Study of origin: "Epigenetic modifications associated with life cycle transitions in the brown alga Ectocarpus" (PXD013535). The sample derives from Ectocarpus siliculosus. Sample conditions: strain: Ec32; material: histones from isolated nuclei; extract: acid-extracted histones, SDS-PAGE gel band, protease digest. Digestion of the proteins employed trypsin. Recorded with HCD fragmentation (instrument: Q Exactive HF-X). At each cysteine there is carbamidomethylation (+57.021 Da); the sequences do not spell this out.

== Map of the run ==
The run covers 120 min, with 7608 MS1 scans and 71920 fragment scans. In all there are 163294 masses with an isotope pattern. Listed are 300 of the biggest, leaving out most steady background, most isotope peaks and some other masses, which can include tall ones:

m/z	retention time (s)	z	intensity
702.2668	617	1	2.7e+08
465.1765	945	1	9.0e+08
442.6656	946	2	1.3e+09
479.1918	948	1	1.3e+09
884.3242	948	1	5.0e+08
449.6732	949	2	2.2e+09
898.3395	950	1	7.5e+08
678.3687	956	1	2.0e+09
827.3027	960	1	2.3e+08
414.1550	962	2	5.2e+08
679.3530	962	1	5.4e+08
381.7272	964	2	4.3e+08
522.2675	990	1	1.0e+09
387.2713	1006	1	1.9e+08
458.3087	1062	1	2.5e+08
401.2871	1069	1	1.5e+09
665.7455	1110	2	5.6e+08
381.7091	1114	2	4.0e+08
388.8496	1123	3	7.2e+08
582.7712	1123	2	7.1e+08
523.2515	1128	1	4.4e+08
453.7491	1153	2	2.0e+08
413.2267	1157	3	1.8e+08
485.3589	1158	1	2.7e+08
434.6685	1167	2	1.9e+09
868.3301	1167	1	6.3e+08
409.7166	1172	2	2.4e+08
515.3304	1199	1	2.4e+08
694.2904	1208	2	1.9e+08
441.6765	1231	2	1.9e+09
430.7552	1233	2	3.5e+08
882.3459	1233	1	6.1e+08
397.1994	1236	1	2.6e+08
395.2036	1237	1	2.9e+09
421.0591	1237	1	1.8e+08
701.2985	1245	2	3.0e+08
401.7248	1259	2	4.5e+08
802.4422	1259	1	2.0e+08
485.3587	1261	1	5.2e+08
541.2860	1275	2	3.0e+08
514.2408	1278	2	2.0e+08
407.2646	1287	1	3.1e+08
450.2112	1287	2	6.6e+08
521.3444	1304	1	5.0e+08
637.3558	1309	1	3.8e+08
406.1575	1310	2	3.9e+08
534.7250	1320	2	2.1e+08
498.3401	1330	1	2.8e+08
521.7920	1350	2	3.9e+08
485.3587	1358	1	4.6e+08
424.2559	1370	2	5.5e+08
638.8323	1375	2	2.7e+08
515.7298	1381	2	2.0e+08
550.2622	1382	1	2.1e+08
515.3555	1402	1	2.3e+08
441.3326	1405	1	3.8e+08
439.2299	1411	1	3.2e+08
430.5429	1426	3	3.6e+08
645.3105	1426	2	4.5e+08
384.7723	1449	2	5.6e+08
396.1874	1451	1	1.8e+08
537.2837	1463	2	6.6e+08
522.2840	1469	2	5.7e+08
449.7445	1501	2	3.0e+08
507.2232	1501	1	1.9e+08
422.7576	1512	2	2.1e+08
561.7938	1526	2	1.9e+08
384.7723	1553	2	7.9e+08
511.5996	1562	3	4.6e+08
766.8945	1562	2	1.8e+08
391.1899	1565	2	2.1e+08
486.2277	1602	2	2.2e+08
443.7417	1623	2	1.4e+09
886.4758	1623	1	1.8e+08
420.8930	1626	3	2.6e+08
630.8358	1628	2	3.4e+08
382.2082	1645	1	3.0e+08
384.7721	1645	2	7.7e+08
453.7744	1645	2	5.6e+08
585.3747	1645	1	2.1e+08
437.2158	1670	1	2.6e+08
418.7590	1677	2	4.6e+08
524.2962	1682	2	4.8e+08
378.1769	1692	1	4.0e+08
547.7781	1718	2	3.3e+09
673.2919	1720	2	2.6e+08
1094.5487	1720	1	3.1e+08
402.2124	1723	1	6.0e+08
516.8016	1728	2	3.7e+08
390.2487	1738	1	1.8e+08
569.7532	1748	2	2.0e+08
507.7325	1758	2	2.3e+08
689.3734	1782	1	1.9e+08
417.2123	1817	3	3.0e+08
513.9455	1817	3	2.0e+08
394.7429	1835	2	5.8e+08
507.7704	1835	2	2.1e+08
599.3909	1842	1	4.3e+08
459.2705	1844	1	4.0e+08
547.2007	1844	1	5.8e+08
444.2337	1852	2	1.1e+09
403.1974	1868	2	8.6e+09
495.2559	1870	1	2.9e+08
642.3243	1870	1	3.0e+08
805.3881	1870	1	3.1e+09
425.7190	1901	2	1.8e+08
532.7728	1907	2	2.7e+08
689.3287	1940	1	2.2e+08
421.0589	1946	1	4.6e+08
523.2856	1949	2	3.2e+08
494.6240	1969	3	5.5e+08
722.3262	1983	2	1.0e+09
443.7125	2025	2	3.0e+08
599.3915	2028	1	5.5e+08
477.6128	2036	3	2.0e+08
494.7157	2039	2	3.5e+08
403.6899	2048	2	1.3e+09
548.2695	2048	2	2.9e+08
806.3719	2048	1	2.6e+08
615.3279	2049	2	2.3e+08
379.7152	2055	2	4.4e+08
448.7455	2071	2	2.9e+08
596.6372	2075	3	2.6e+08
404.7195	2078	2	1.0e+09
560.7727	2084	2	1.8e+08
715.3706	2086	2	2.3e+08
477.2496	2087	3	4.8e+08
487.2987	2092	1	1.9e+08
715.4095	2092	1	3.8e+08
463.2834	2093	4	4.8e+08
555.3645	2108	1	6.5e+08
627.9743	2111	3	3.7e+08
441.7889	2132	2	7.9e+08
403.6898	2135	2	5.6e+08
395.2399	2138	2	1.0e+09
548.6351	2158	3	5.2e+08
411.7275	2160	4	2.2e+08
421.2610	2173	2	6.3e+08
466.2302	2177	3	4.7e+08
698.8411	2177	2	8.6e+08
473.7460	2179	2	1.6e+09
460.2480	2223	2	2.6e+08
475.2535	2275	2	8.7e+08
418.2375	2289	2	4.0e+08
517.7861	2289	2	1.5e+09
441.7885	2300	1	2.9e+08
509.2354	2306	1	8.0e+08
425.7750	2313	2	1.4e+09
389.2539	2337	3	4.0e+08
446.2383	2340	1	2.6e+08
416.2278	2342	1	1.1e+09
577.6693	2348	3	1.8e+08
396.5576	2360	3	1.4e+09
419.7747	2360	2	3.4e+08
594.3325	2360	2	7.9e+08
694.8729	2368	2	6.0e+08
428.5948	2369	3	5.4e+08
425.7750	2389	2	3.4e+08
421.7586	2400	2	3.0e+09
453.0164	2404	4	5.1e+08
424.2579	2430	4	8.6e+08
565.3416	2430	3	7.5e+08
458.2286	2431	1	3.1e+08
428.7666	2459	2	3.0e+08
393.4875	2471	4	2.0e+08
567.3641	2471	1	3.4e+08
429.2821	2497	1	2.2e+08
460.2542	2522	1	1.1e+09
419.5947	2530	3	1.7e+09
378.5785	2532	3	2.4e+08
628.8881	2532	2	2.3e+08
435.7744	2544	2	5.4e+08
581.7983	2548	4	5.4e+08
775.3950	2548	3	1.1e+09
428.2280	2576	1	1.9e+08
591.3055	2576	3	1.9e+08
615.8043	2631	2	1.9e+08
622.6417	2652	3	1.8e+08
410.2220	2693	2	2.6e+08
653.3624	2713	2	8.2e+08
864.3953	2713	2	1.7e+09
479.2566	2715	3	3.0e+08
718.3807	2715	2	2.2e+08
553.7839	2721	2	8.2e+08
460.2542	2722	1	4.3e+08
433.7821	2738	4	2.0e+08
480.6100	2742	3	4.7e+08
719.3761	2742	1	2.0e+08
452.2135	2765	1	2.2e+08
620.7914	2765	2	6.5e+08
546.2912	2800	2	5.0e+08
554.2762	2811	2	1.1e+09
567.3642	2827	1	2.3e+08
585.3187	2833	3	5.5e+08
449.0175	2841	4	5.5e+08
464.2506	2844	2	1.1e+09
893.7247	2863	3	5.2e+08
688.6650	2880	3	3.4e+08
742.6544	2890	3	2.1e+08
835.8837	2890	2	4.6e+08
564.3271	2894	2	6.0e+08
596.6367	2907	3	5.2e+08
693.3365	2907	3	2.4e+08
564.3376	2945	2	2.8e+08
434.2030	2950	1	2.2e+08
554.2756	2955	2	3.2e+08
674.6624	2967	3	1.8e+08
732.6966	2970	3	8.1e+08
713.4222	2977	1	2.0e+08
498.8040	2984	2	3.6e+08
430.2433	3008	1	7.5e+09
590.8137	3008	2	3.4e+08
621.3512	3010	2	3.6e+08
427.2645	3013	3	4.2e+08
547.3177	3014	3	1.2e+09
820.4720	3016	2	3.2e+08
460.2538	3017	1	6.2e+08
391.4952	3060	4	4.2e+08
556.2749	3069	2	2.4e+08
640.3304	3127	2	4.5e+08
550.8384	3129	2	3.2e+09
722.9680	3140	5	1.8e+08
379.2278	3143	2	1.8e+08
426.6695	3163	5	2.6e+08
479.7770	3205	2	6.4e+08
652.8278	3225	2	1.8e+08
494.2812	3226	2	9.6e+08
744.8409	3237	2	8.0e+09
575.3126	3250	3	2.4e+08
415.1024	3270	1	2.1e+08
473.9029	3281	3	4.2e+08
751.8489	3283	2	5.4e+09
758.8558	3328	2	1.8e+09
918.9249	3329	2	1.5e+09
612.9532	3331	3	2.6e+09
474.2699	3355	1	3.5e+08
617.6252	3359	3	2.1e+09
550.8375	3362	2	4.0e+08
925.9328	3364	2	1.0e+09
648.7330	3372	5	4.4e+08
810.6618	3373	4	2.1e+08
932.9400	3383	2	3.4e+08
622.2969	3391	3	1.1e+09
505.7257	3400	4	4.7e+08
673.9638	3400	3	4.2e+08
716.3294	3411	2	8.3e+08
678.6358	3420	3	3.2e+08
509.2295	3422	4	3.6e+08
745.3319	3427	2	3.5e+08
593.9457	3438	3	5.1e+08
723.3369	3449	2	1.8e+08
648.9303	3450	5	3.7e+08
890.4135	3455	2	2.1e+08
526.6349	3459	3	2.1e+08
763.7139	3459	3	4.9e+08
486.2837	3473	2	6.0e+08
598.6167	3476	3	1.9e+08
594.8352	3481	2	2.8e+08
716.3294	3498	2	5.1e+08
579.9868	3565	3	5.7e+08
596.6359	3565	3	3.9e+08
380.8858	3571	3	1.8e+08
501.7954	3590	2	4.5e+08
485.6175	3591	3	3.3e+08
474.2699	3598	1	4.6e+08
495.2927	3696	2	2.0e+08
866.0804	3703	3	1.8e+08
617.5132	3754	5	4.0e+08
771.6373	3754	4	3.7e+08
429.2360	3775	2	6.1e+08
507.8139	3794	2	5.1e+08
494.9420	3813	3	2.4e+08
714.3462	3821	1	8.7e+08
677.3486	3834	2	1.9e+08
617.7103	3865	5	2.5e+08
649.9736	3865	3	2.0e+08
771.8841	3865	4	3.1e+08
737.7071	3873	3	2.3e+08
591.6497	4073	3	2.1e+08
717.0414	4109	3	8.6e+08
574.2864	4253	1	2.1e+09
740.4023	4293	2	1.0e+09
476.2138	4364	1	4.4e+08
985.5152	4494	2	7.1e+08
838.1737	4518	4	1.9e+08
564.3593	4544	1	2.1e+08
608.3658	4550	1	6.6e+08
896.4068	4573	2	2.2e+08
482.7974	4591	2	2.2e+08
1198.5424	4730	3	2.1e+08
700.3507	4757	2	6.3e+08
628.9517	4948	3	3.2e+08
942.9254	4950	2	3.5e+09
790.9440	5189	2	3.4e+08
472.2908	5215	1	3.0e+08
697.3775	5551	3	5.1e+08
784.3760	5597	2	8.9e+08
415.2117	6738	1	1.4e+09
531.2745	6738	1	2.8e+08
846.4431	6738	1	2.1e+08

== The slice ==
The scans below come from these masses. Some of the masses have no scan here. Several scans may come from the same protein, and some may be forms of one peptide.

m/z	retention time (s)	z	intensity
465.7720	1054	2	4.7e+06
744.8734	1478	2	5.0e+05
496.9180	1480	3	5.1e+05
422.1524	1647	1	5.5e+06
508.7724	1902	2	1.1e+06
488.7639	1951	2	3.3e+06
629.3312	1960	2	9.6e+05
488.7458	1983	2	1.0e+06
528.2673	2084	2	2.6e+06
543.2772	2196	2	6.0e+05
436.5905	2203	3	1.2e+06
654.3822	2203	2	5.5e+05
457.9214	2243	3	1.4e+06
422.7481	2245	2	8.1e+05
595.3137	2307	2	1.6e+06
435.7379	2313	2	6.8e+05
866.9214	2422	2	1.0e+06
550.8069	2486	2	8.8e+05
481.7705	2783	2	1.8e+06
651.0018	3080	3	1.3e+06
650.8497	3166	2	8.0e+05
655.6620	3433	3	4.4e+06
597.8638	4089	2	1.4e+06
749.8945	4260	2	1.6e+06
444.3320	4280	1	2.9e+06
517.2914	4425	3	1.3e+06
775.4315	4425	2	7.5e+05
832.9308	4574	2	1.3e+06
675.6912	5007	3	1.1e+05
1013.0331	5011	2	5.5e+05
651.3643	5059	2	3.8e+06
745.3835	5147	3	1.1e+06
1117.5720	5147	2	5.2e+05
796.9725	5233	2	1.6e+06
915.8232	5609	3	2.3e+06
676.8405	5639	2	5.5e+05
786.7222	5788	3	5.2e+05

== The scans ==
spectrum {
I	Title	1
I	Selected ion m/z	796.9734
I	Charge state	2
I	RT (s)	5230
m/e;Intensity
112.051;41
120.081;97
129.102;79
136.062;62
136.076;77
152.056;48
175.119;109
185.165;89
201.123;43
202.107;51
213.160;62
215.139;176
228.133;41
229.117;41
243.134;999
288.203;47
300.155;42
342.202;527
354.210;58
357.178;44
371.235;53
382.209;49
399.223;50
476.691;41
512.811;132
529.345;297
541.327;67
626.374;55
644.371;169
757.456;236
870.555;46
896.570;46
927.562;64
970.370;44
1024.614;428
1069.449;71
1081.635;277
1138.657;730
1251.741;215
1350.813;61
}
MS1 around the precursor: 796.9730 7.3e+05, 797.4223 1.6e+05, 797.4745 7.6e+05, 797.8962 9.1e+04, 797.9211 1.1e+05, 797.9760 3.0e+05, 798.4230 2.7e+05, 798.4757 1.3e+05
Likeliest peptide: LEVLGGPGLIDGAILR
Confidence: 0.99
Peak assignments: y1 +R = 175.119, y2 +L = 288.203, y5 +GAI = 529.345, y6 +D = 644.371, y7 +I = 757.456, y9 +GL = 927.562, y10 +P = 1024.614, y10^2+ = 512.811, y11 +G = 1081.635, y11^2+ = 541.327, y12 +G = 1138.657, y13 +L = 1251.741, y13^2+ = 626.374, y14 +V = 1350.813, b2 +LE = 243.134, b3 +V = 342.202, a2 = 215.139, internal VL-28 = 185.165, internal EV-28 = 201.123, internal VL = 213.160, internal LGG = 228.133, internal EV = 229.117, internal IDGA = 357.178, internal EVLG = 399.223

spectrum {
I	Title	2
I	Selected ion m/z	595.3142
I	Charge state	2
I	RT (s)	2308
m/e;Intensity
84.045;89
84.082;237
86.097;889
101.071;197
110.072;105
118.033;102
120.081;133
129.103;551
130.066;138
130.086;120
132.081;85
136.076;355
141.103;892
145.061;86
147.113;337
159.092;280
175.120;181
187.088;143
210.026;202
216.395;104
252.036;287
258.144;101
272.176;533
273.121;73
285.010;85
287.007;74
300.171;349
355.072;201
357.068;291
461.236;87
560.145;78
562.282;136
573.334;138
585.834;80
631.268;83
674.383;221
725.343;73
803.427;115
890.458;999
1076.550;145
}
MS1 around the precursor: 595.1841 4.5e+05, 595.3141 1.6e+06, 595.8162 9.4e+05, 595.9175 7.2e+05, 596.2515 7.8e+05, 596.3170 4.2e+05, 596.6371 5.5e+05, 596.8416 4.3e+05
Likeliest peptide: IWSETGQQIK
Confidence: 0.99
Peak assignments: y1 +K = 147.113, y5 = 573.334, y6 +T = 674.383, y7 +E = 803.427, y8 +S = 890.458, y9 +W = 1076.550, b2 +IW = 300.171, y1-18 = 129.103, y1-17 = 130.086, a2 = 272.176, Imm-E-18 = 84.045, Imm-K-17 = 84.082, Imm-L/I = 86.097, Imm-Q = 101.071, Imm-W = 159.092

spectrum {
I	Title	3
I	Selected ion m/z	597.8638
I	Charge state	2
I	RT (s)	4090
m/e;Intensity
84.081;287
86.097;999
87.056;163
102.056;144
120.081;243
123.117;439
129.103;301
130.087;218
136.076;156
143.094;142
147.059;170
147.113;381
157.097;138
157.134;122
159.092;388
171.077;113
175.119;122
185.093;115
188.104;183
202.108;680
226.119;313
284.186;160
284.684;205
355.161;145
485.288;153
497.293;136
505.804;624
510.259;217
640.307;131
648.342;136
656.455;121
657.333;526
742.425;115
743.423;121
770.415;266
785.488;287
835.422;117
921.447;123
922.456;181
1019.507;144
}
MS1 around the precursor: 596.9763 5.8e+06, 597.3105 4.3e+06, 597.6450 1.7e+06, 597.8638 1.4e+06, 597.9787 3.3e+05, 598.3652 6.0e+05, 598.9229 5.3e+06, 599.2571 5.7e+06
Likeliest peptide: IAPQELALLAR
Confidence: 0.90
Peak assignments: y1 +R = 175.119, y6 = 656.455, y7 +E = 785.488, y9^2+ +PQ = 505.804, y9-17^2+ = 497.293, a2 = 157.134, internal PQE = 355.161, Imm-L/I = 86.097, Imm-E = 102.056

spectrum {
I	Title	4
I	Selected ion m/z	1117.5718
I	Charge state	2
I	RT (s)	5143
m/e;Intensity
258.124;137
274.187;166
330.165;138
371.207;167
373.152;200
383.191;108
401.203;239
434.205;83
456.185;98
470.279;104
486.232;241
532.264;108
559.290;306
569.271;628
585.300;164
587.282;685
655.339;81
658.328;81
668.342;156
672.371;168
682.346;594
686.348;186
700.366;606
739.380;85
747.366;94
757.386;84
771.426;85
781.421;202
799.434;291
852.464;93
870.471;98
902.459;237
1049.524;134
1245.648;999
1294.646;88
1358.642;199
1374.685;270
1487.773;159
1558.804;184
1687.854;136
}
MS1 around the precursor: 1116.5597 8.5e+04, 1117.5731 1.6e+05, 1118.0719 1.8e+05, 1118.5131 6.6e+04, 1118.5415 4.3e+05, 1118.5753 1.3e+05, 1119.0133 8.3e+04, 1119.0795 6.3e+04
Likeliest peptide: YAAQLEALEPVFPVSETDVR
Confidence: 0.90
Peak assignments: y2 +VR = 274.187, y8 = 902.459, y9 +F = 1049.524, y11 +PV = 1245.648, y12 +E = 1374.685, y13 +L = 1487.773, y14 +A = 1558.804, y15 +E = 1687.854, b4 = 434.205, b7 +LEA = 747.366, y3-18 = 371.207

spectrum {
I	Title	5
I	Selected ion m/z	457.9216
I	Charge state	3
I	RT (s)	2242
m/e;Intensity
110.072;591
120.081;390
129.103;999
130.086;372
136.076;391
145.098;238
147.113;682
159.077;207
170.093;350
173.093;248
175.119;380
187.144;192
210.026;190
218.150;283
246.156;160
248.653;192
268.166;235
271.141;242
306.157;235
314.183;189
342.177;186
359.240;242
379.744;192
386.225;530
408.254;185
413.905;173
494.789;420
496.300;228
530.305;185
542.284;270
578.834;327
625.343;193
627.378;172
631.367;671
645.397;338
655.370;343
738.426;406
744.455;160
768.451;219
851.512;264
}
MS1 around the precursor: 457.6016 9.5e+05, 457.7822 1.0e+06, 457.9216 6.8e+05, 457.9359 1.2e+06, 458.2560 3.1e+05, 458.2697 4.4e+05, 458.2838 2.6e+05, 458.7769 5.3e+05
Likeliest peptide: GGTPAHILEHIAR
Confidence: 0.99
Peak assignments: y1 +R = 175.119, y2 +A = 246.156, y3 +I = 359.240, y4 +H = 496.300, y4^2+ = 248.653, y5 +E = 625.343, y6 +L = 738.426, y7 +I = 851.512, y8^2+ +H = 494.789, y9^2+ +A = 530.305, y10^2+ +P = 578.834, y10^3+ = 386.225, internal PAH = 306.157, Imm-H = 110.072

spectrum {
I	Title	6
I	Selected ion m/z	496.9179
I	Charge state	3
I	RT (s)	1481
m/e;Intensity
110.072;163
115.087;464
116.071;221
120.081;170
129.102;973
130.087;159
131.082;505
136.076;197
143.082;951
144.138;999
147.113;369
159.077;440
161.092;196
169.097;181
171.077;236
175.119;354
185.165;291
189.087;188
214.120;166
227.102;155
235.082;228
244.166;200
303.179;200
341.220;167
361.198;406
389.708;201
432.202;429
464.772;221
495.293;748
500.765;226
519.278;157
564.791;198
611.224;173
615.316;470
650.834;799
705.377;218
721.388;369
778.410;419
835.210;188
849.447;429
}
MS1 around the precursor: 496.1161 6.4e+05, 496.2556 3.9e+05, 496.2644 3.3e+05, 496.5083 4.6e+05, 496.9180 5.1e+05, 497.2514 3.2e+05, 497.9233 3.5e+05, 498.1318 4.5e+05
Likeliest peptide: STATQIERPSDAGR
Confidence: 0.90
Peak assignments: y1 +R = 175.119, y3 +AG = 303.179, y9^2+ = 500.765, y10^2+ +Q = 564.791, y11^2+ +T = 615.316, y12^2+ +A = 650.834, b2 +ST = 189.087, b2-18 = 171.077, a2 = 161.092

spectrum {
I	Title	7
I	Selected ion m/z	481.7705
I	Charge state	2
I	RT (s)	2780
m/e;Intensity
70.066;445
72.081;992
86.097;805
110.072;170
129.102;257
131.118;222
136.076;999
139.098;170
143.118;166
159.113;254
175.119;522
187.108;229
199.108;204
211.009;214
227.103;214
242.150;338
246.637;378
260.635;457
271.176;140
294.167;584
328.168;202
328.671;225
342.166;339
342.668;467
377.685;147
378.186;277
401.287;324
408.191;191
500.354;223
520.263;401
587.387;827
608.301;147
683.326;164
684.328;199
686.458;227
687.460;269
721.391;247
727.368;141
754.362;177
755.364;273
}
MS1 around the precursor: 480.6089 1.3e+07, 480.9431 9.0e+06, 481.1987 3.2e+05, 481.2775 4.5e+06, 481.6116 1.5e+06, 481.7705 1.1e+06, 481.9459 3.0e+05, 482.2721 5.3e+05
Likeliest peptide: VAALTVNM[+15.9949]K
Confidence: 0.40
Peak assignments: y3 +NM[+15.9949]K = 408.191, y5 +TV = 608.301, y6 +L = 721.391, b3 +VAA = 242.150, y1-18 = 129.102, a2 = 143.118, Imm-V = 72.081, Imm-L/I = 86.097
Apparently also in the isolation window: RHPEYAVSVLLR [z=3] - y1 = 175.119, b2 = 294.167, y3 = 401.287, y4 = 500.354, b4 = 520.263, y5 = 587.387, b5 = 683.326, y6 = 686.458, b6 = 754.362

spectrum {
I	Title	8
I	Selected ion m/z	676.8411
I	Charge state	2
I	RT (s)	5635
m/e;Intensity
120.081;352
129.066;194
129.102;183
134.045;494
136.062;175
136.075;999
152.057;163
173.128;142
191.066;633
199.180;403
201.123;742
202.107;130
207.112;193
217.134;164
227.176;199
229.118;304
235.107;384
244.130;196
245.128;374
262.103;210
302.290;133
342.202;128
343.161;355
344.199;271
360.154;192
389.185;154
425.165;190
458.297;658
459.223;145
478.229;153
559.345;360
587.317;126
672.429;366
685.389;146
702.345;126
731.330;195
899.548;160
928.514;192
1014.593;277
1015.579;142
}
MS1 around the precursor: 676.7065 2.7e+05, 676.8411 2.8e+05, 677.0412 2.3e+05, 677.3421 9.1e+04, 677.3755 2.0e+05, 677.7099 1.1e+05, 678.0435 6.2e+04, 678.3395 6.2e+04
Likeliest peptide: LIDPFVSGVYAGD
Confidence: 0.99
Peak assignments: y1 +D = 134.045, y2 +G = 191.066, y3 +A = 262.103, y4 +Y = 425.165, b2 +LI = 227.176, b3 +D = 342.202, b6 +PFV = 685.389, b9 +SGV = 928.514, a2 = 199.180, internal VSG = 244.130, internal PFV = 344.199, internal DPF = 360.154, internal DPFV = 459.223, internal PFVSGV = 587.317, Imm-F = 120.081, Imm-Y = 136.075

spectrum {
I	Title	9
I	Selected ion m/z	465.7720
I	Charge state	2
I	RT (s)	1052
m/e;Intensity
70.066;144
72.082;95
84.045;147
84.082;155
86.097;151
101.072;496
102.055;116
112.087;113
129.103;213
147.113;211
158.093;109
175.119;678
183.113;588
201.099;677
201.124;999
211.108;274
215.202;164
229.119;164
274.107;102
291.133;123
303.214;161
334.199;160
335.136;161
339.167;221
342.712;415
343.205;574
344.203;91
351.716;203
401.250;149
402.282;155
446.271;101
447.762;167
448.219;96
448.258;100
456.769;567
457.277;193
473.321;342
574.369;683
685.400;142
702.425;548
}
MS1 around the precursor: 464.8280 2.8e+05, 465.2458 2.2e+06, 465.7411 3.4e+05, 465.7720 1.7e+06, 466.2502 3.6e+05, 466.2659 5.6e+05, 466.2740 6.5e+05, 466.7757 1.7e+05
Likeliest peptide: EVQKER[+14.0157]K
Confidence: 0.60
Competing matches: EVQK[+14.0157]ERK 0.30
These differ only in where the modification sits.
Peak assignments for the leading candidate: y1 +K = 147.113, y3 +ER[+14.0157] = 446.271, y4 +K = 574.369, y5 +Q = 702.425, y5^2+ = 351.716, y6^2+ +V = 401.250, b2 +EV = 229.119, y1-18 = 129.103, y5-17 = 685.400, y5-18^2+ = 342.712, y5-17^2+ = 343.205, b2-18 = 211.108, b3-18 = 339.167, a1 = 102.055, a2 = 201.124, parent-18^2+ = 456.769, Imm-V = 72.082, Imm-E-18 = 84.045, Imm-K-17 = 84.082, Imm-Q = 101.072

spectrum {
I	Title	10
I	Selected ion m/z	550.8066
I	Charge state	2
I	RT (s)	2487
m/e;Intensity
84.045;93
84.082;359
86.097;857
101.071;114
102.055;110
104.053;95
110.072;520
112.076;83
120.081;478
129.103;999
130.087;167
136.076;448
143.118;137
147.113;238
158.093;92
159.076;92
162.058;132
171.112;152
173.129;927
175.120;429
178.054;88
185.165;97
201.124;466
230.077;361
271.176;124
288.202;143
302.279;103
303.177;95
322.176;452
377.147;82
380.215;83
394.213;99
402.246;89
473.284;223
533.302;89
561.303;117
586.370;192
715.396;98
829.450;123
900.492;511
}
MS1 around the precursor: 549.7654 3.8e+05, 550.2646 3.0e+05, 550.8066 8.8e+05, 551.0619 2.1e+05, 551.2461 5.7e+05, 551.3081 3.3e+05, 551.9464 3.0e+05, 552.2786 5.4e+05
Likeliest peptide: TVANELAVAGR
Confidence: 0.99
Peak assignments: y1 +R = 175.120, y3 +AG = 303.177, y4 +V = 402.246, y5 +A = 473.284, y6 +L = 586.370, y8 +NE = 829.450, y9 +A = 900.492, b2 +TV = 201.124, y1-17 = 158.093, a2 = 173.129, internal VA-28 = 143.118, internal VA = 171.112, Imm-E-18 = 84.045, Imm-L/I = 86.097, Imm-E = 102.055

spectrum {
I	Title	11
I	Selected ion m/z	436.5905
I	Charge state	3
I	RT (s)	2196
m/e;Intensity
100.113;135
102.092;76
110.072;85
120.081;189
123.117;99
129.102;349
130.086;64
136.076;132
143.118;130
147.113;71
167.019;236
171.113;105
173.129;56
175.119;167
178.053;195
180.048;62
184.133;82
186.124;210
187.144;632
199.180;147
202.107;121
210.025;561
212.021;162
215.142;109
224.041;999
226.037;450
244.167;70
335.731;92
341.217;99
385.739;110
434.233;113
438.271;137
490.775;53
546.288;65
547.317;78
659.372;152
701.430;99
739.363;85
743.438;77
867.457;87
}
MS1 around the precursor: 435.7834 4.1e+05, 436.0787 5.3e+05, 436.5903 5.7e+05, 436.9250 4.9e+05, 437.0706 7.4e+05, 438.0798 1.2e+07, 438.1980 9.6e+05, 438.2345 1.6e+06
Likeliest peptide: TILLKDDAPPPK
Confidence: 0.99
Peak assignments: y1 +K = 147.113, y2 +P = 244.167, y3 +P = 341.217, y3^2+ = 171.113, y4 +P = 438.271, y7 +DDA = 739.363, y8 +K = 867.457, y8^2+ = 434.233, y9^2+ +L = 490.775, y10^2+ +L = 547.317, b2 +TI = 215.142, y1-18 = 129.102, y1-17 = 130.086, a2 = 187.144

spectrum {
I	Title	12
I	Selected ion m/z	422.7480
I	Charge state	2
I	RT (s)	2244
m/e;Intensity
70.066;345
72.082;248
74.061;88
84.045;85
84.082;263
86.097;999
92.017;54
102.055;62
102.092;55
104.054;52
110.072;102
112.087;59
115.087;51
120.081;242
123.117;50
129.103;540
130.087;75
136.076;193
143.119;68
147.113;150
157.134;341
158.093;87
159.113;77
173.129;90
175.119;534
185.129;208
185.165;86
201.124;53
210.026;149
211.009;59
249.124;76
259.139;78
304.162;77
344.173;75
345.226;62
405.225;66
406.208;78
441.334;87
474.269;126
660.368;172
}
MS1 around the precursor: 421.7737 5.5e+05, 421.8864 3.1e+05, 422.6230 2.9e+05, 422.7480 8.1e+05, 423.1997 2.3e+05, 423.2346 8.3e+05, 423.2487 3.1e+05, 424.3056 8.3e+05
Likeliest peptide: LASVEGLR
Confidence: 0.99
Peak assignments: y1 +R = 175.119, y3 +GL = 345.226, y4 +E = 474.269, y6 +SV = 660.368, b2 +LA = 185.129, y1-17 = 158.093, a2 = 157.134, Imm-V = 72.082, Imm-E-18 = 84.045, Imm-L/I = 86.097, Imm-E = 102.055, Imm-R-17 = 112.087

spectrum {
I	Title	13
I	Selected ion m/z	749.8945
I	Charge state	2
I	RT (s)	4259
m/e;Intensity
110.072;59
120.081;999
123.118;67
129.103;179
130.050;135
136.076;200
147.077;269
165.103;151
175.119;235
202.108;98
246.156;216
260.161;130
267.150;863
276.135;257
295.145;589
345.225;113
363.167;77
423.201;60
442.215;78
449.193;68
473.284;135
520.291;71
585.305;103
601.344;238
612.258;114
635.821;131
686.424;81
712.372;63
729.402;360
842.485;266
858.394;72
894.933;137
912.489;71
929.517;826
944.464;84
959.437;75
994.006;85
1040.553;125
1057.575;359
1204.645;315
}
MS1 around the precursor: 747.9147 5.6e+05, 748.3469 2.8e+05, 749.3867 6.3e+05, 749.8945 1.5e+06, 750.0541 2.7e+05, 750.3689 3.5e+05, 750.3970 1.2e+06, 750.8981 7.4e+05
Likeliest peptide: FFFQSLQQQVAR
Confidence: 0.99
Peak assignments: y1 +R = 175.119, y2 +A = 246.156, y3 +V = 345.225, y4 +Q = 473.284, y5 +Q = 601.344, y6 +Q = 729.402, y7 +L = 842.485, y8 +S = 929.517, y9 +Q = 1057.575, y10 +F = 1204.645, b2 +FF = 295.145, b3 +F = 442.215, y6-17 = 712.372, y8-17 = 912.489, y9-17 = 1040.553, y9-18^2+ = 520.291, a2 = 267.150, internal FQ = 276.135, internal FQS = 363.167, internal FFQ = 423.201, Imm-F = 120.081

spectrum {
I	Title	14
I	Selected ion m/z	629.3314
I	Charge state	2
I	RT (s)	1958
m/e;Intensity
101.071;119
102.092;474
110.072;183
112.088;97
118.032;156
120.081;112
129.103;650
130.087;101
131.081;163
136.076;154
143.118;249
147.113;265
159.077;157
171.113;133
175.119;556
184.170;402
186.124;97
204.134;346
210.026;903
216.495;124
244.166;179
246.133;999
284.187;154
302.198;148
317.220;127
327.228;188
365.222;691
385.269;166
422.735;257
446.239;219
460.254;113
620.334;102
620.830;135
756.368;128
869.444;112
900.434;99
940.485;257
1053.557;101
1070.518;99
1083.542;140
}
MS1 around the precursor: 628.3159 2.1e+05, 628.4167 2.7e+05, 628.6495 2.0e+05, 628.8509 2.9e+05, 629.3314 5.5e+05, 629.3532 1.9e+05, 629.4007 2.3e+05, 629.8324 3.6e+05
Likeliest peptide: unidentified

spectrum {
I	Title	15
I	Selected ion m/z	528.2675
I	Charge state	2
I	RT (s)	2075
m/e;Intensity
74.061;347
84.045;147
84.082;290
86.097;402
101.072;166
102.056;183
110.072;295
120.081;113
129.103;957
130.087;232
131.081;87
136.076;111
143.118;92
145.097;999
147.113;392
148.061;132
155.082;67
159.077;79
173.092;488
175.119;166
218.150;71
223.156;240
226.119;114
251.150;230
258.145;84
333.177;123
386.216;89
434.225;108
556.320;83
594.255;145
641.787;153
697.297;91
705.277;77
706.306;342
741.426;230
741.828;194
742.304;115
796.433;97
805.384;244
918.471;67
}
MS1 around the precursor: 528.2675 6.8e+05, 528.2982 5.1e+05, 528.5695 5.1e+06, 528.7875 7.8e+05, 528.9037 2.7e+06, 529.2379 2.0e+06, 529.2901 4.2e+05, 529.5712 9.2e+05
Likeliest peptide: HLGPEAFER
Confidence: 0.55
Peak assignments: y1 +R = 175.119, y7 = 805.384, y8 +L = 918.471, b2 +HL = 251.150, a2 = 223.156, Imm-E-18 = 84.045, Imm-L/I = 86.097, Imm-E = 102.056, Imm-H = 110.072, Imm-F = 120.081

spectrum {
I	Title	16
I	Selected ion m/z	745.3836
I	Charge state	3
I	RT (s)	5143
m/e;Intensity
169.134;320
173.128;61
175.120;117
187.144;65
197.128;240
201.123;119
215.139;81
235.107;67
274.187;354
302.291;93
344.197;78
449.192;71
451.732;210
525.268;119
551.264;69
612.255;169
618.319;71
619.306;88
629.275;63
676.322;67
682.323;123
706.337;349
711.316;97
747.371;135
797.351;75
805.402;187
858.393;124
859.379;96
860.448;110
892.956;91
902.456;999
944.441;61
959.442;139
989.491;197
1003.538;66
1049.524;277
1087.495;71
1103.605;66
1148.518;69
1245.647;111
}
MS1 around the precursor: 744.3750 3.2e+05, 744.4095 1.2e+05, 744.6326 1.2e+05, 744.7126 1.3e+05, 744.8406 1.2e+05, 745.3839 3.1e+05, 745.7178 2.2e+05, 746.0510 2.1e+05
Same neutral mass as scan 4, at another charge and at about the same time. Shared peaks include that scan's b7, y2, y8, y9 and y11.
Likeliest peptide: YAAQLEALEPVFPVSETDVR
Confidence: 0.99
Peak assignments: y1 +R = 175.120, y2 +V = 274.187, y5 +ETD = 619.306, y6 +S = 706.337, y7 +V = 805.402, y8 +P = 902.456, y8^2+ = 451.732, y9 +F = 1049.524, y9^2+ = 525.268, y11 +PV = 1245.647, b2 +YA = 235.107, b6 = 676.322, b7 +A = 747.371, b8 +L = 860.448, b9 +E = 989.491, internal PV-28 = 169.134, internal PV = 197.128, internal PVF = 344.197, internal PVSETD = 629.275

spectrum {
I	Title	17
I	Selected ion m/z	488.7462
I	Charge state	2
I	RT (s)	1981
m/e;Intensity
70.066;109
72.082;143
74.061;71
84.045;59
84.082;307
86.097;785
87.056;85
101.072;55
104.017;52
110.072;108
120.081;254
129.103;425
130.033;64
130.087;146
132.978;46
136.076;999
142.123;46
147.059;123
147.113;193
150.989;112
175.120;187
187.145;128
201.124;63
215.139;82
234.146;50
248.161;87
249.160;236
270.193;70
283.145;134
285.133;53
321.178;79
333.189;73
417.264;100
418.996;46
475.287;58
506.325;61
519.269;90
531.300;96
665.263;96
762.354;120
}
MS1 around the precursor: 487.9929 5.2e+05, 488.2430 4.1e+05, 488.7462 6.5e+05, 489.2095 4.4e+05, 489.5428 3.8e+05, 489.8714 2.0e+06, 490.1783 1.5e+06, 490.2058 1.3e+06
Likeliest peptide: LTNEWASR
Confidence: 0.99
Peak assignments: y1 +R = 175.120, y3 +AS = 333.189, y4 +W = 519.269, y6 +NE = 762.354, b2 +LT = 215.139, a2 = 187.145, Imm-T = 74.061, Imm-E-18 = 84.045, Imm-L/I = 86.097, Imm-N = 87.056

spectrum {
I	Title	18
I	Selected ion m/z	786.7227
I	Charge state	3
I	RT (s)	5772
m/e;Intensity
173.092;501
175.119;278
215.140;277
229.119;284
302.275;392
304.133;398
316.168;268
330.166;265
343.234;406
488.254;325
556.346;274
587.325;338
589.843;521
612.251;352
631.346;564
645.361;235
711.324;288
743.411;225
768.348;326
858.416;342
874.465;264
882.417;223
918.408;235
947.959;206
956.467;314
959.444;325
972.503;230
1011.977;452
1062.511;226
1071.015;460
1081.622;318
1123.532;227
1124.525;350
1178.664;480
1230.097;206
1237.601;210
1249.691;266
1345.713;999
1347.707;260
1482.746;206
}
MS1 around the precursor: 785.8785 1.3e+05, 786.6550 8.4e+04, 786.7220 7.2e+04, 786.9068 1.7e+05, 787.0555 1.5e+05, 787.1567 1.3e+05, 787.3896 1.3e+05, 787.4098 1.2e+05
Likeliest peptide: not identified

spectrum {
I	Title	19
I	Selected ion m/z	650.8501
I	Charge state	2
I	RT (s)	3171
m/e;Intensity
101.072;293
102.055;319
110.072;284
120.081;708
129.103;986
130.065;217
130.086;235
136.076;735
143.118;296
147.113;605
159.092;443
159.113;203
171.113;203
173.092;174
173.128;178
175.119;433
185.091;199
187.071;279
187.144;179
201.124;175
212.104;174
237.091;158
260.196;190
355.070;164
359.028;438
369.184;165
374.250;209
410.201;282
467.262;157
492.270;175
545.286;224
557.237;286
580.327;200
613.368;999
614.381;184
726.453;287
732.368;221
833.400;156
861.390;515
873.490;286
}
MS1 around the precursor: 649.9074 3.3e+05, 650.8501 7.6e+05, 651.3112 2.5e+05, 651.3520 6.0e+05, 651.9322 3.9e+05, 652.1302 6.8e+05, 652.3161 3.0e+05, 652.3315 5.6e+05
Likeliest peptide: EGLQM[+15.9949]LPNAALK
Confidence: 0.99
Peak assignments: y1 +K = 147.113, y2 +L = 260.196, y6 = 613.368, y7 +L = 726.453, y8 +M[+15.9949] = 873.490, b2 +EG = 187.071, y1-18 = 129.103, y1-17 = 130.086, b4-18 = 410.201, b5-18 = 557.237, a1 = 102.055, internal PNAAL = 467.262, Imm-Q = 101.072

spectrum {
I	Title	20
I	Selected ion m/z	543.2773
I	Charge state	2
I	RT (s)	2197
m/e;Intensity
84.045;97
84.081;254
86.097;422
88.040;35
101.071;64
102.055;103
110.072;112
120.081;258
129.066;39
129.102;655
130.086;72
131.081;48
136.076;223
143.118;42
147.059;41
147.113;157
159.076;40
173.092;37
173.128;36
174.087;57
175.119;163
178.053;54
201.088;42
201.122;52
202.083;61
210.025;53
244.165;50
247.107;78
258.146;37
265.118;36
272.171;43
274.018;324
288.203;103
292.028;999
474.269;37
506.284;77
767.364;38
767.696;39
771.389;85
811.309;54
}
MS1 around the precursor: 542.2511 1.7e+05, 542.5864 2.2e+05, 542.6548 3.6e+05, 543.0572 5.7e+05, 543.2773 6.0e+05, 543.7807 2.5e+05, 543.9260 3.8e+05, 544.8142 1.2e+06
Likeliest peptide: NSLSSTFTTK
Confidence: 0.90
Peak assignments: y1 +K = 147.113, y7 = 771.389, b2 +NS = 202.083, y1-18 = 129.102, y1-17 = 130.086, a2 = 174.087, Imm-K-17 = 84.081, Imm-L/I = 86.097, Imm-F = 120.081

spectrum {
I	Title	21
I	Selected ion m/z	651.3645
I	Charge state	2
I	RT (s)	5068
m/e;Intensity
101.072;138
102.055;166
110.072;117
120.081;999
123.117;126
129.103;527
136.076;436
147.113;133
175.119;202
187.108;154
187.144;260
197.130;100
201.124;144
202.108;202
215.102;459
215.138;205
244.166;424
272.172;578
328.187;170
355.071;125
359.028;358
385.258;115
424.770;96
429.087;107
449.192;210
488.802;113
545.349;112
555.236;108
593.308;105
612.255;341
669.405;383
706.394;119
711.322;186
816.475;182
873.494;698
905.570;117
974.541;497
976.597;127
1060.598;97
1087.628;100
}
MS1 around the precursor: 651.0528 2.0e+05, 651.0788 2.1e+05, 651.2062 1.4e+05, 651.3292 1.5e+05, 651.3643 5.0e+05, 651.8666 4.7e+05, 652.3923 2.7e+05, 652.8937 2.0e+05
Likeliest peptide: VDLTGFGNLIPR
Confidence: 0.99
Peak assignments: y1 +R = 175.119, y2 +P = 272.172, y3 +I = 385.258, y6 +GNL = 669.405, y7 +F = 816.475, y8 +G = 873.494, y9 +T = 974.541, y10 +L = 1087.628, b2 +VD = 215.102, b3 +L = 328.187, a2 = 187.108, internal LT-28 = 187.144, internal LT-18 = 197.130, internal LT = 215.138, Imm-F = 120.081

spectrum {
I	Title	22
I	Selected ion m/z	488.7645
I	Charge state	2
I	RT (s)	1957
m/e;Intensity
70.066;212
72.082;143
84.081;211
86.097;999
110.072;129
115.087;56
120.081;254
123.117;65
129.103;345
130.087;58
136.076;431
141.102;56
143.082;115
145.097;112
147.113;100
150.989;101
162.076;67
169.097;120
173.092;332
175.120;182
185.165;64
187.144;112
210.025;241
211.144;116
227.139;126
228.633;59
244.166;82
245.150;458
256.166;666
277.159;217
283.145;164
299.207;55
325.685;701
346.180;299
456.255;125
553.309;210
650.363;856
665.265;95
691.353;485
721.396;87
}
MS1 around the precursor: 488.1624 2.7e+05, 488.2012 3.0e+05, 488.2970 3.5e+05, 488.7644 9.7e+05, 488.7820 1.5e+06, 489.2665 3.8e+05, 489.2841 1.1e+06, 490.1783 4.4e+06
Likeliest peptide: TAIPQYQR
Confidence: 0.90
Peak assignments: y1 +R = 175.120, y5 = 691.353, y5^2+ = 346.180, b2 +TA = 173.092, a2 = 145.097, Imm-P = 70.066, Imm-L/I = 86.097, Imm-Y = 136.076

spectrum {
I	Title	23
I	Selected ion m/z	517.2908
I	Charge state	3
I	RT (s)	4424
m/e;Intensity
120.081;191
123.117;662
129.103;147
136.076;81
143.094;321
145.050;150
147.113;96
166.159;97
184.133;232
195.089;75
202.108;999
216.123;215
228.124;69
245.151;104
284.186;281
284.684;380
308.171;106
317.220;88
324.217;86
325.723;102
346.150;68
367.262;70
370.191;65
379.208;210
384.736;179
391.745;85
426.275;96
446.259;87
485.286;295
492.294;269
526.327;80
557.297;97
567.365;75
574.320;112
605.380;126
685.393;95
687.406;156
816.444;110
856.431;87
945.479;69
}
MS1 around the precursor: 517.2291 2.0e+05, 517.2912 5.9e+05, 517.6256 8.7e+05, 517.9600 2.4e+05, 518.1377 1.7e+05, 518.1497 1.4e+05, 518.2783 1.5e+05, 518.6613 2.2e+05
Likeliest peptide: GHLAILEELQEGLK
Confidence: 0.99
Peak assignments: y1 +K = 147.113, y3 +GL = 317.220, y4 +E = 446.259, y5 +Q = 574.320, y6 +L = 687.406, y7 +E = 816.444, y8 +E = 945.479, b2 +GH = 195.089, b3 +L = 308.171, b4 +A = 379.208, b5 +I = 492.294, b6 +L = 605.380, y1-18 = 129.103, y5-17 = 557.297

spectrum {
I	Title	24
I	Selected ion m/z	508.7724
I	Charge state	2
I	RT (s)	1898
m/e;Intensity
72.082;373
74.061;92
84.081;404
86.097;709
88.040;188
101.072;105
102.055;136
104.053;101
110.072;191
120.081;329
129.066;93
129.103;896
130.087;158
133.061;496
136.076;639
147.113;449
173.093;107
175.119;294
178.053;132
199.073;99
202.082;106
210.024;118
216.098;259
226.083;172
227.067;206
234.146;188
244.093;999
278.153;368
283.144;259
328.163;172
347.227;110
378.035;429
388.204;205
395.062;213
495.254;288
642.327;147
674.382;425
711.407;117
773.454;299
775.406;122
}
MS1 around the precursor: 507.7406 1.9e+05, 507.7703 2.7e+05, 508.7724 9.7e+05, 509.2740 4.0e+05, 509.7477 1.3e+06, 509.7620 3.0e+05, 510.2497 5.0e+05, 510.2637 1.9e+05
Likeliest peptide: DQVGGNVISK
Confidence: 0.99
Peak assignments: y1 +K = 147.113, y2 +S = 234.146, y3 +I = 347.227, y7 = 674.382, y8 +V = 773.454, b2 +DQ = 244.093, y1-18 = 129.103, y1-17 = 130.087, b2-18 = 226.083, b2-17 = 227.067, a1 = 88.040, a2 = 216.098, internal VGGN = 328.163, Imm-V = 72.082, Imm-K-17 = 84.081, Imm-L/I = 86.097, Imm-Q = 101.072

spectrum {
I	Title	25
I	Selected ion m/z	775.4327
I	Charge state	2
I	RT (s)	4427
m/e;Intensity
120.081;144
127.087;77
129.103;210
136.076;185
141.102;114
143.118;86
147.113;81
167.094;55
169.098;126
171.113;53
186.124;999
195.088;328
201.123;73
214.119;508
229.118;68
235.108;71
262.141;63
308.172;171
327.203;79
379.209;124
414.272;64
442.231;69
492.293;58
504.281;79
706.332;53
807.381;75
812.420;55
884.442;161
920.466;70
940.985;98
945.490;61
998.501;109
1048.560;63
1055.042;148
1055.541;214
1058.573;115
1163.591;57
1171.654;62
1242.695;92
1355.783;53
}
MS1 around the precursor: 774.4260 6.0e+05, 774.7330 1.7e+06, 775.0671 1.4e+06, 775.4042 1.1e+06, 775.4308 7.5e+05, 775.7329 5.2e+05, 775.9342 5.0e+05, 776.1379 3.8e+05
Same neutral mass as scan 23, in a different charge state and at about the same time. The peaks in common include that scan's b2, b3, b4, b5, y1 and y8.
Likeliest peptide: GHLAILEELQEGLK
Confidence: 0.90
Peak assignments: y1 +K = 147.113, y8 = 945.490, y9 +L = 1058.573, y10 +I = 1171.654, y11 +A = 1242.695, y12 +L = 1355.783, b2 +GH = 195.088, b3 +L = 308.172, b4 +A = 379.209, b5 +I = 492.293, y1-18 = 129.103, a2 = 167.094

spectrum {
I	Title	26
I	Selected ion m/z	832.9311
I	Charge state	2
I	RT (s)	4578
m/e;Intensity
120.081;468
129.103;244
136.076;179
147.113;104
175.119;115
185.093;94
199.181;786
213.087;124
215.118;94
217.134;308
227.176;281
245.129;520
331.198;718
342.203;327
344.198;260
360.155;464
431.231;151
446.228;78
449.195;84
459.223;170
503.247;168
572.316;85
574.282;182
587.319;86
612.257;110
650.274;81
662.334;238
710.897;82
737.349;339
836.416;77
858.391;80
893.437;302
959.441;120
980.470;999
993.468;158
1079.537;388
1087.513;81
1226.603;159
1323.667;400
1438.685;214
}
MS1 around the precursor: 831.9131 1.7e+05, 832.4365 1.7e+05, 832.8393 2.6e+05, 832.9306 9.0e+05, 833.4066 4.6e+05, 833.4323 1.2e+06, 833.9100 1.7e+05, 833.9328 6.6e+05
Compared with scan 8, the neutral mass is about 312.18 Da heavier. The peaks in common include that scan's b2 and b3. Shifted by that mass: that scan's y1 to 446.228 (y4 here), y2 to 503.247 (y5 here), y3 to 574.282 (y6 here), y4 to 737.349 (y7 here).
Likeliest peptide: LIDPFVSGVYAGDPSK
Confidence: 0.99
Peak assignments: y1 +K = 147.113, y3 +PS = 331.198, y4 +D = 446.228, y5 +G = 503.247, y6 +A = 574.282, y7 +Y = 737.349, y8 +V = 836.416, y9 +G = 893.437, y10 +S = 980.470, y11 +V = 1079.537, y12 +F = 1226.603, y13 +P = 1323.667, y13^2+ = 662.334, y14 +D = 1438.685, b2 +LI = 227.176, b3 +D = 342.203, y1-18 = 129.103, a2 = 199.181, internal PS = 185.093, internal DP = 213.087, internal PF-28 = 217.134, internal PF = 245.129, internal PFV = 344.198, internal DPF = 360.155, internal PFVS = 431.231, internal DPFV = 459.223, internal PFVSGV = 587.319, Imm-F = 120.081, Imm-Y = 136.076

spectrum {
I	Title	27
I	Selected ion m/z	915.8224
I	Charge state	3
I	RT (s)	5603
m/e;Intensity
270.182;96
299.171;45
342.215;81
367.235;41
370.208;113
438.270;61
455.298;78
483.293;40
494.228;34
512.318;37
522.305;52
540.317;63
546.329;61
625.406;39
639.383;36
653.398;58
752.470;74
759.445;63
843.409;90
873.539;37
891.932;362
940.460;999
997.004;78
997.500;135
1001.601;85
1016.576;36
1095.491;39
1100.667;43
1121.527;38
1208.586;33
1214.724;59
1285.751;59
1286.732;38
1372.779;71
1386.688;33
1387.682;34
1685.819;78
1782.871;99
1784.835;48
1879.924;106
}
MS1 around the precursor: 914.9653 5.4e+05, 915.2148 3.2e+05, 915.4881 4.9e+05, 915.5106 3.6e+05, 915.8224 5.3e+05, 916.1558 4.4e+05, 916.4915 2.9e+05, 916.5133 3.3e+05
Likeliest peptide: AGLGAIGLVLPPPSDYEESVKEFVTR via the M+1 peak
Confidence: 0.90
Peak assignments: y4 = 522.305, y11 = 1386.688, y14 +PSD = 1685.819, y14^2+ = 843.409, y15 +P = 1782.871, y15^2+ = 891.932, y16 +P = 1879.924, y16^2+ = 940.460, y17^2+ +L = 997.004, b4 = 299.171, b5 +A = 370.208, b6 +I = 483.293, b7 +G = 540.317, b8 +L = 653.398, b9 +V = 752.470, a5 = 342.215, a6 = 455.298, a7 = 512.318, a8 = 625.406, internal GLV = 270.182, internal PPPSD = 494.228, y17^2+ isotope = 997.500, y11 isotope = 1387.682

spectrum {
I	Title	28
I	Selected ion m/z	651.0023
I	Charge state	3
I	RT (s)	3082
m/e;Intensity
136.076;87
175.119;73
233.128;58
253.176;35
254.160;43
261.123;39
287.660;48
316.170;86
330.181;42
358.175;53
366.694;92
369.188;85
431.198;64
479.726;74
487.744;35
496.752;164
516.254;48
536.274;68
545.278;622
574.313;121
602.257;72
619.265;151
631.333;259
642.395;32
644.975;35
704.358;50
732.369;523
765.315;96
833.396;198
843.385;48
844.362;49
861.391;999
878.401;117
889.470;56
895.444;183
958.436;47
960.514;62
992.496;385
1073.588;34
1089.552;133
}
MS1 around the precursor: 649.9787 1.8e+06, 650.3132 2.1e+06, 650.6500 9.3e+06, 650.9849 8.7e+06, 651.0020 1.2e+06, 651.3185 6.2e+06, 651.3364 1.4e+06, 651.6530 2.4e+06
Likeliest peptide: RSEDGGYLLAFDTPKGPK
Confidence: 0.90
Peak assignments: y8 = 889.470, y9 +A = 960.514, y10 +L = 1073.588, b6 = 602.257, b7 +Y = 765.315, b8 +L = 878.401, b8-17^2+ = 431.198, Imm-Y = 136.076

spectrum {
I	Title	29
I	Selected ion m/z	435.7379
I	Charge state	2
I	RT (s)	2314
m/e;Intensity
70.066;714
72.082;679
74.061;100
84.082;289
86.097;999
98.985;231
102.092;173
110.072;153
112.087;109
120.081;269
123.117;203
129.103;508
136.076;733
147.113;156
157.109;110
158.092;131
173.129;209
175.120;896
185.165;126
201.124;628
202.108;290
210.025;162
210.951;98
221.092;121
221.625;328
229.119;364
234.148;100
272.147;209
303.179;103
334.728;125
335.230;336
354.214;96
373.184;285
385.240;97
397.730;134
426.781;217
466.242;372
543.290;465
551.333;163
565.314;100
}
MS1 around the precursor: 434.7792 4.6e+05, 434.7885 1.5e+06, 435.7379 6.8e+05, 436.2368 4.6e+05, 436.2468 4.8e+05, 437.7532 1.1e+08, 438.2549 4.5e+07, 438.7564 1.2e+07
Likeliest peptide: DIVPEAAR
Confidence: 0.85
Peak assignments: y1 +R = 175.120, y5 = 543.290, y5^2+ = 272.147, b2 +DI = 229.119, y1-18 = 157.109, y1-17 = 158.092, a2 = 201.124, Imm-P = 70.066, Imm-V = 72.082, Imm-L/I = 86.097, Imm-R-17 = 112.087

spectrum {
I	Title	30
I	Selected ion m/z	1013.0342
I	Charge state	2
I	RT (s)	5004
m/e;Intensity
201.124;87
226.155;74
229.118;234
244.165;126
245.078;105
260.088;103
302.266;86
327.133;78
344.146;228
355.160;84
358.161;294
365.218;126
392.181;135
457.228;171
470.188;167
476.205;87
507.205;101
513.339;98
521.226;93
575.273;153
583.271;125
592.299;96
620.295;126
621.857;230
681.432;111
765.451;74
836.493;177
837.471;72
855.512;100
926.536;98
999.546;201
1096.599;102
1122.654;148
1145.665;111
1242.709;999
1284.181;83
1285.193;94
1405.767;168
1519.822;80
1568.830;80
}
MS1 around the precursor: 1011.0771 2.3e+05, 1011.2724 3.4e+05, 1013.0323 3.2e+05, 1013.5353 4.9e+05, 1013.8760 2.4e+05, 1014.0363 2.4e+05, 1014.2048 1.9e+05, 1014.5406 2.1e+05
Likeliest peptide: LDEVYYPPVASVTLAYPK
Confidence: 0.90
Peak assignments: y2 +PK = 244.165, y11 = 1145.665, y12 +P = 1242.709, y12^2+ = 621.857, y13 +Y = 1405.767, y14 +Y = 1568.830, b2 +LD = 229.118, b3 +E = 358.161, b4 +V = 457.228, b5 +Y = 620.295, y2-18 = 226.155, a2 = 201.124, a5 = 592.299, internal DE = 245.078, internal YY = 327.133, internal DEV = 344.146, internal PPVA = 365.218, internal EVY = 392.181, internal DEVY = 507.205

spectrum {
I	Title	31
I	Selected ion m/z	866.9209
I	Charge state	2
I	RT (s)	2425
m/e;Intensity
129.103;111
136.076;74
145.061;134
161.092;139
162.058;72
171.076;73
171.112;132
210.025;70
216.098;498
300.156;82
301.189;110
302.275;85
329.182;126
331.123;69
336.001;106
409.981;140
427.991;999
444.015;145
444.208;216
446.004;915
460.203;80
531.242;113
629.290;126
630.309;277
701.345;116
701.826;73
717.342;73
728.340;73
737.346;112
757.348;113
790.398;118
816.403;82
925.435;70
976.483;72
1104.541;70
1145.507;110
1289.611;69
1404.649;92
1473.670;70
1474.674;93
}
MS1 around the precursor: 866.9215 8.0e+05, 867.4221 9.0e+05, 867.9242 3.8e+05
Likeliest peptide: SGALDGQQSVSDKEAVAA
Confidence: 0.99
Peak assignments: y2 +AA = 161.092, y8 = 790.398, y14 = 1404.649, b2 +SG = 145.061, b3 +A = 216.098, b4 +L = 329.182, b5 +D = 444.208, b7 +GQ = 629.290, b8 +Q = 757.348, b12 = 1145.507, b14^2+ +KE = 701.826, b15 +A = 1473.670, b15^2+ = 737.346, b10-18 = 925.435, b15-18^2+ = 728.340, a4 = 301.189, internal ALD = 300.156, internal SDKE = 460.203, b15 isotope = 1474.674

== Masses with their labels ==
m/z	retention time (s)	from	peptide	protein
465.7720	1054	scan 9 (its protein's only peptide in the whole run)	EVQKER[+14.0157]K (site uncertain)	BAT2 N-terminal domain-containing protein (D8LL01) (rests on one peptide)
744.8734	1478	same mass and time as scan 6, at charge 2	STATQIERPSDAGR	BRO1 domain-containing protein (D7FMH5)
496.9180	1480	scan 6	STATQIERPSDAGR	BRO1 domain-containing protein (D7FMH5)
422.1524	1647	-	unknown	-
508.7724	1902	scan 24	DQVGGNVISK	PPX
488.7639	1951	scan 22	TAIPQYQR	PPX
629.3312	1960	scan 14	unknown	-
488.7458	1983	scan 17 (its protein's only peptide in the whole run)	LTNEWASR	Sodium/calcium exchanger membrane region domain-containing protein (D7FIN5) (rests on one peptide)
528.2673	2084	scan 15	HLGPEAFER (uncertain)	PPX, if the peptide is right
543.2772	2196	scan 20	NSLSSTFTTK	BRO1 domain-containing protein (D7FMH5)
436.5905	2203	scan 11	TILLKDDAPPPK	PPX
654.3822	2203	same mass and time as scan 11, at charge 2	TILLKDDAPPPK	PPX
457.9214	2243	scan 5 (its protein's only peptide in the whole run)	GGTPAHILEHIAR	ACC (rests on one peptide)
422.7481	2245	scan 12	LASVEGLR	PPX
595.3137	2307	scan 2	IWSETGQQIK	Phospholipase A-2-activating protein (D7G8A6)
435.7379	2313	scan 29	DIVPEAAR	PPX
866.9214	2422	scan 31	SGALDGQQSVSDKEAVAA	PPX
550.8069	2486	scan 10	TVANELAVAGR	BRO1 domain-containing protein (D7FMH5)
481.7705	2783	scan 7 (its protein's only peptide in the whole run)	VAALTVNM[+15.9949]K (only a guess)	Uncharacterized protein (D8LKB5), if the peptide is right (rests on one peptide)
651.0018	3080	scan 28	RSEDGGYLLAFDTPKGPK	PPX
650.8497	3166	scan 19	EGLQM[+15.9949]LPNAALK	PPX
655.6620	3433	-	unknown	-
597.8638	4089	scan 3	IAPQELALLAR	Phospholipase A-2-activating protein (D7G8A6)
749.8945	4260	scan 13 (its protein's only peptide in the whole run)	FFFQSLQQQVAR	AUR2 (rests on one peptide)
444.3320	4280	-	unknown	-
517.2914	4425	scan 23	GHLAILEELQEGLK	PPX
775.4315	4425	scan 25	GHLAILEELQEGLK	PPX
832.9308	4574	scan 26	LIDPFVSGVYAGDPSK	PPX
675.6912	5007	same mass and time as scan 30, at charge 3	LDEVYYPPVASVTLAYPK	PPX
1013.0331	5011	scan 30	LDEVYYPPVASVTLAYPK	PPX
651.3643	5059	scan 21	VDLTGFGNLIPR	PPX
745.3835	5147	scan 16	YAAQLEALEPVFPVSETDVR	BRO1 domain-containing protein (D7FMH5)
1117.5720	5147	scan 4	YAAQLEALEPVFPVSETDVR	BRO1 domain-containing protein (D7FMH5)
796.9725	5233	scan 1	LEVLGGPGLIDGAILR	PPX
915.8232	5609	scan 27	AGLGAIGLVLPPPSDYEESVKEFVTR via the M+1 peak	PPX
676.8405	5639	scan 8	LIDPFVSGVYAGD	PPX
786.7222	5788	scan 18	unknown	-

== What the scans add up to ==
- Scans 1, 8, 11, 12, 19, 21, 22, 23, 24, 25, 26, 27, 28, 29, 30 and 31: 15 peptides of Protoporphyrinogen oxidase (PPX, D7FU83). These scans cover residues 93-102, 177-202, 212-227, 240-255, 288-299, 317-334, 350-383, 388-399, 456-467, 476-497 and 534-551 of its 551 residues. Scan 15 may belong here too.
- Scans 2 and 3: 2 peptides of Phospholipase A-2-activating protein (Esi_0088_0027, D7G8A6). These scans cover residues 190-199 and 586-596 of its 808 residues.
- Scans 4, 6, 10, 16 and 20: 4 peptides of BRO1 domain-containing protein (Esi_0017_0013, D7FMH5). These scans cover residues 24-37, 43-62, 272-281 and 572-582 of its 815 residues.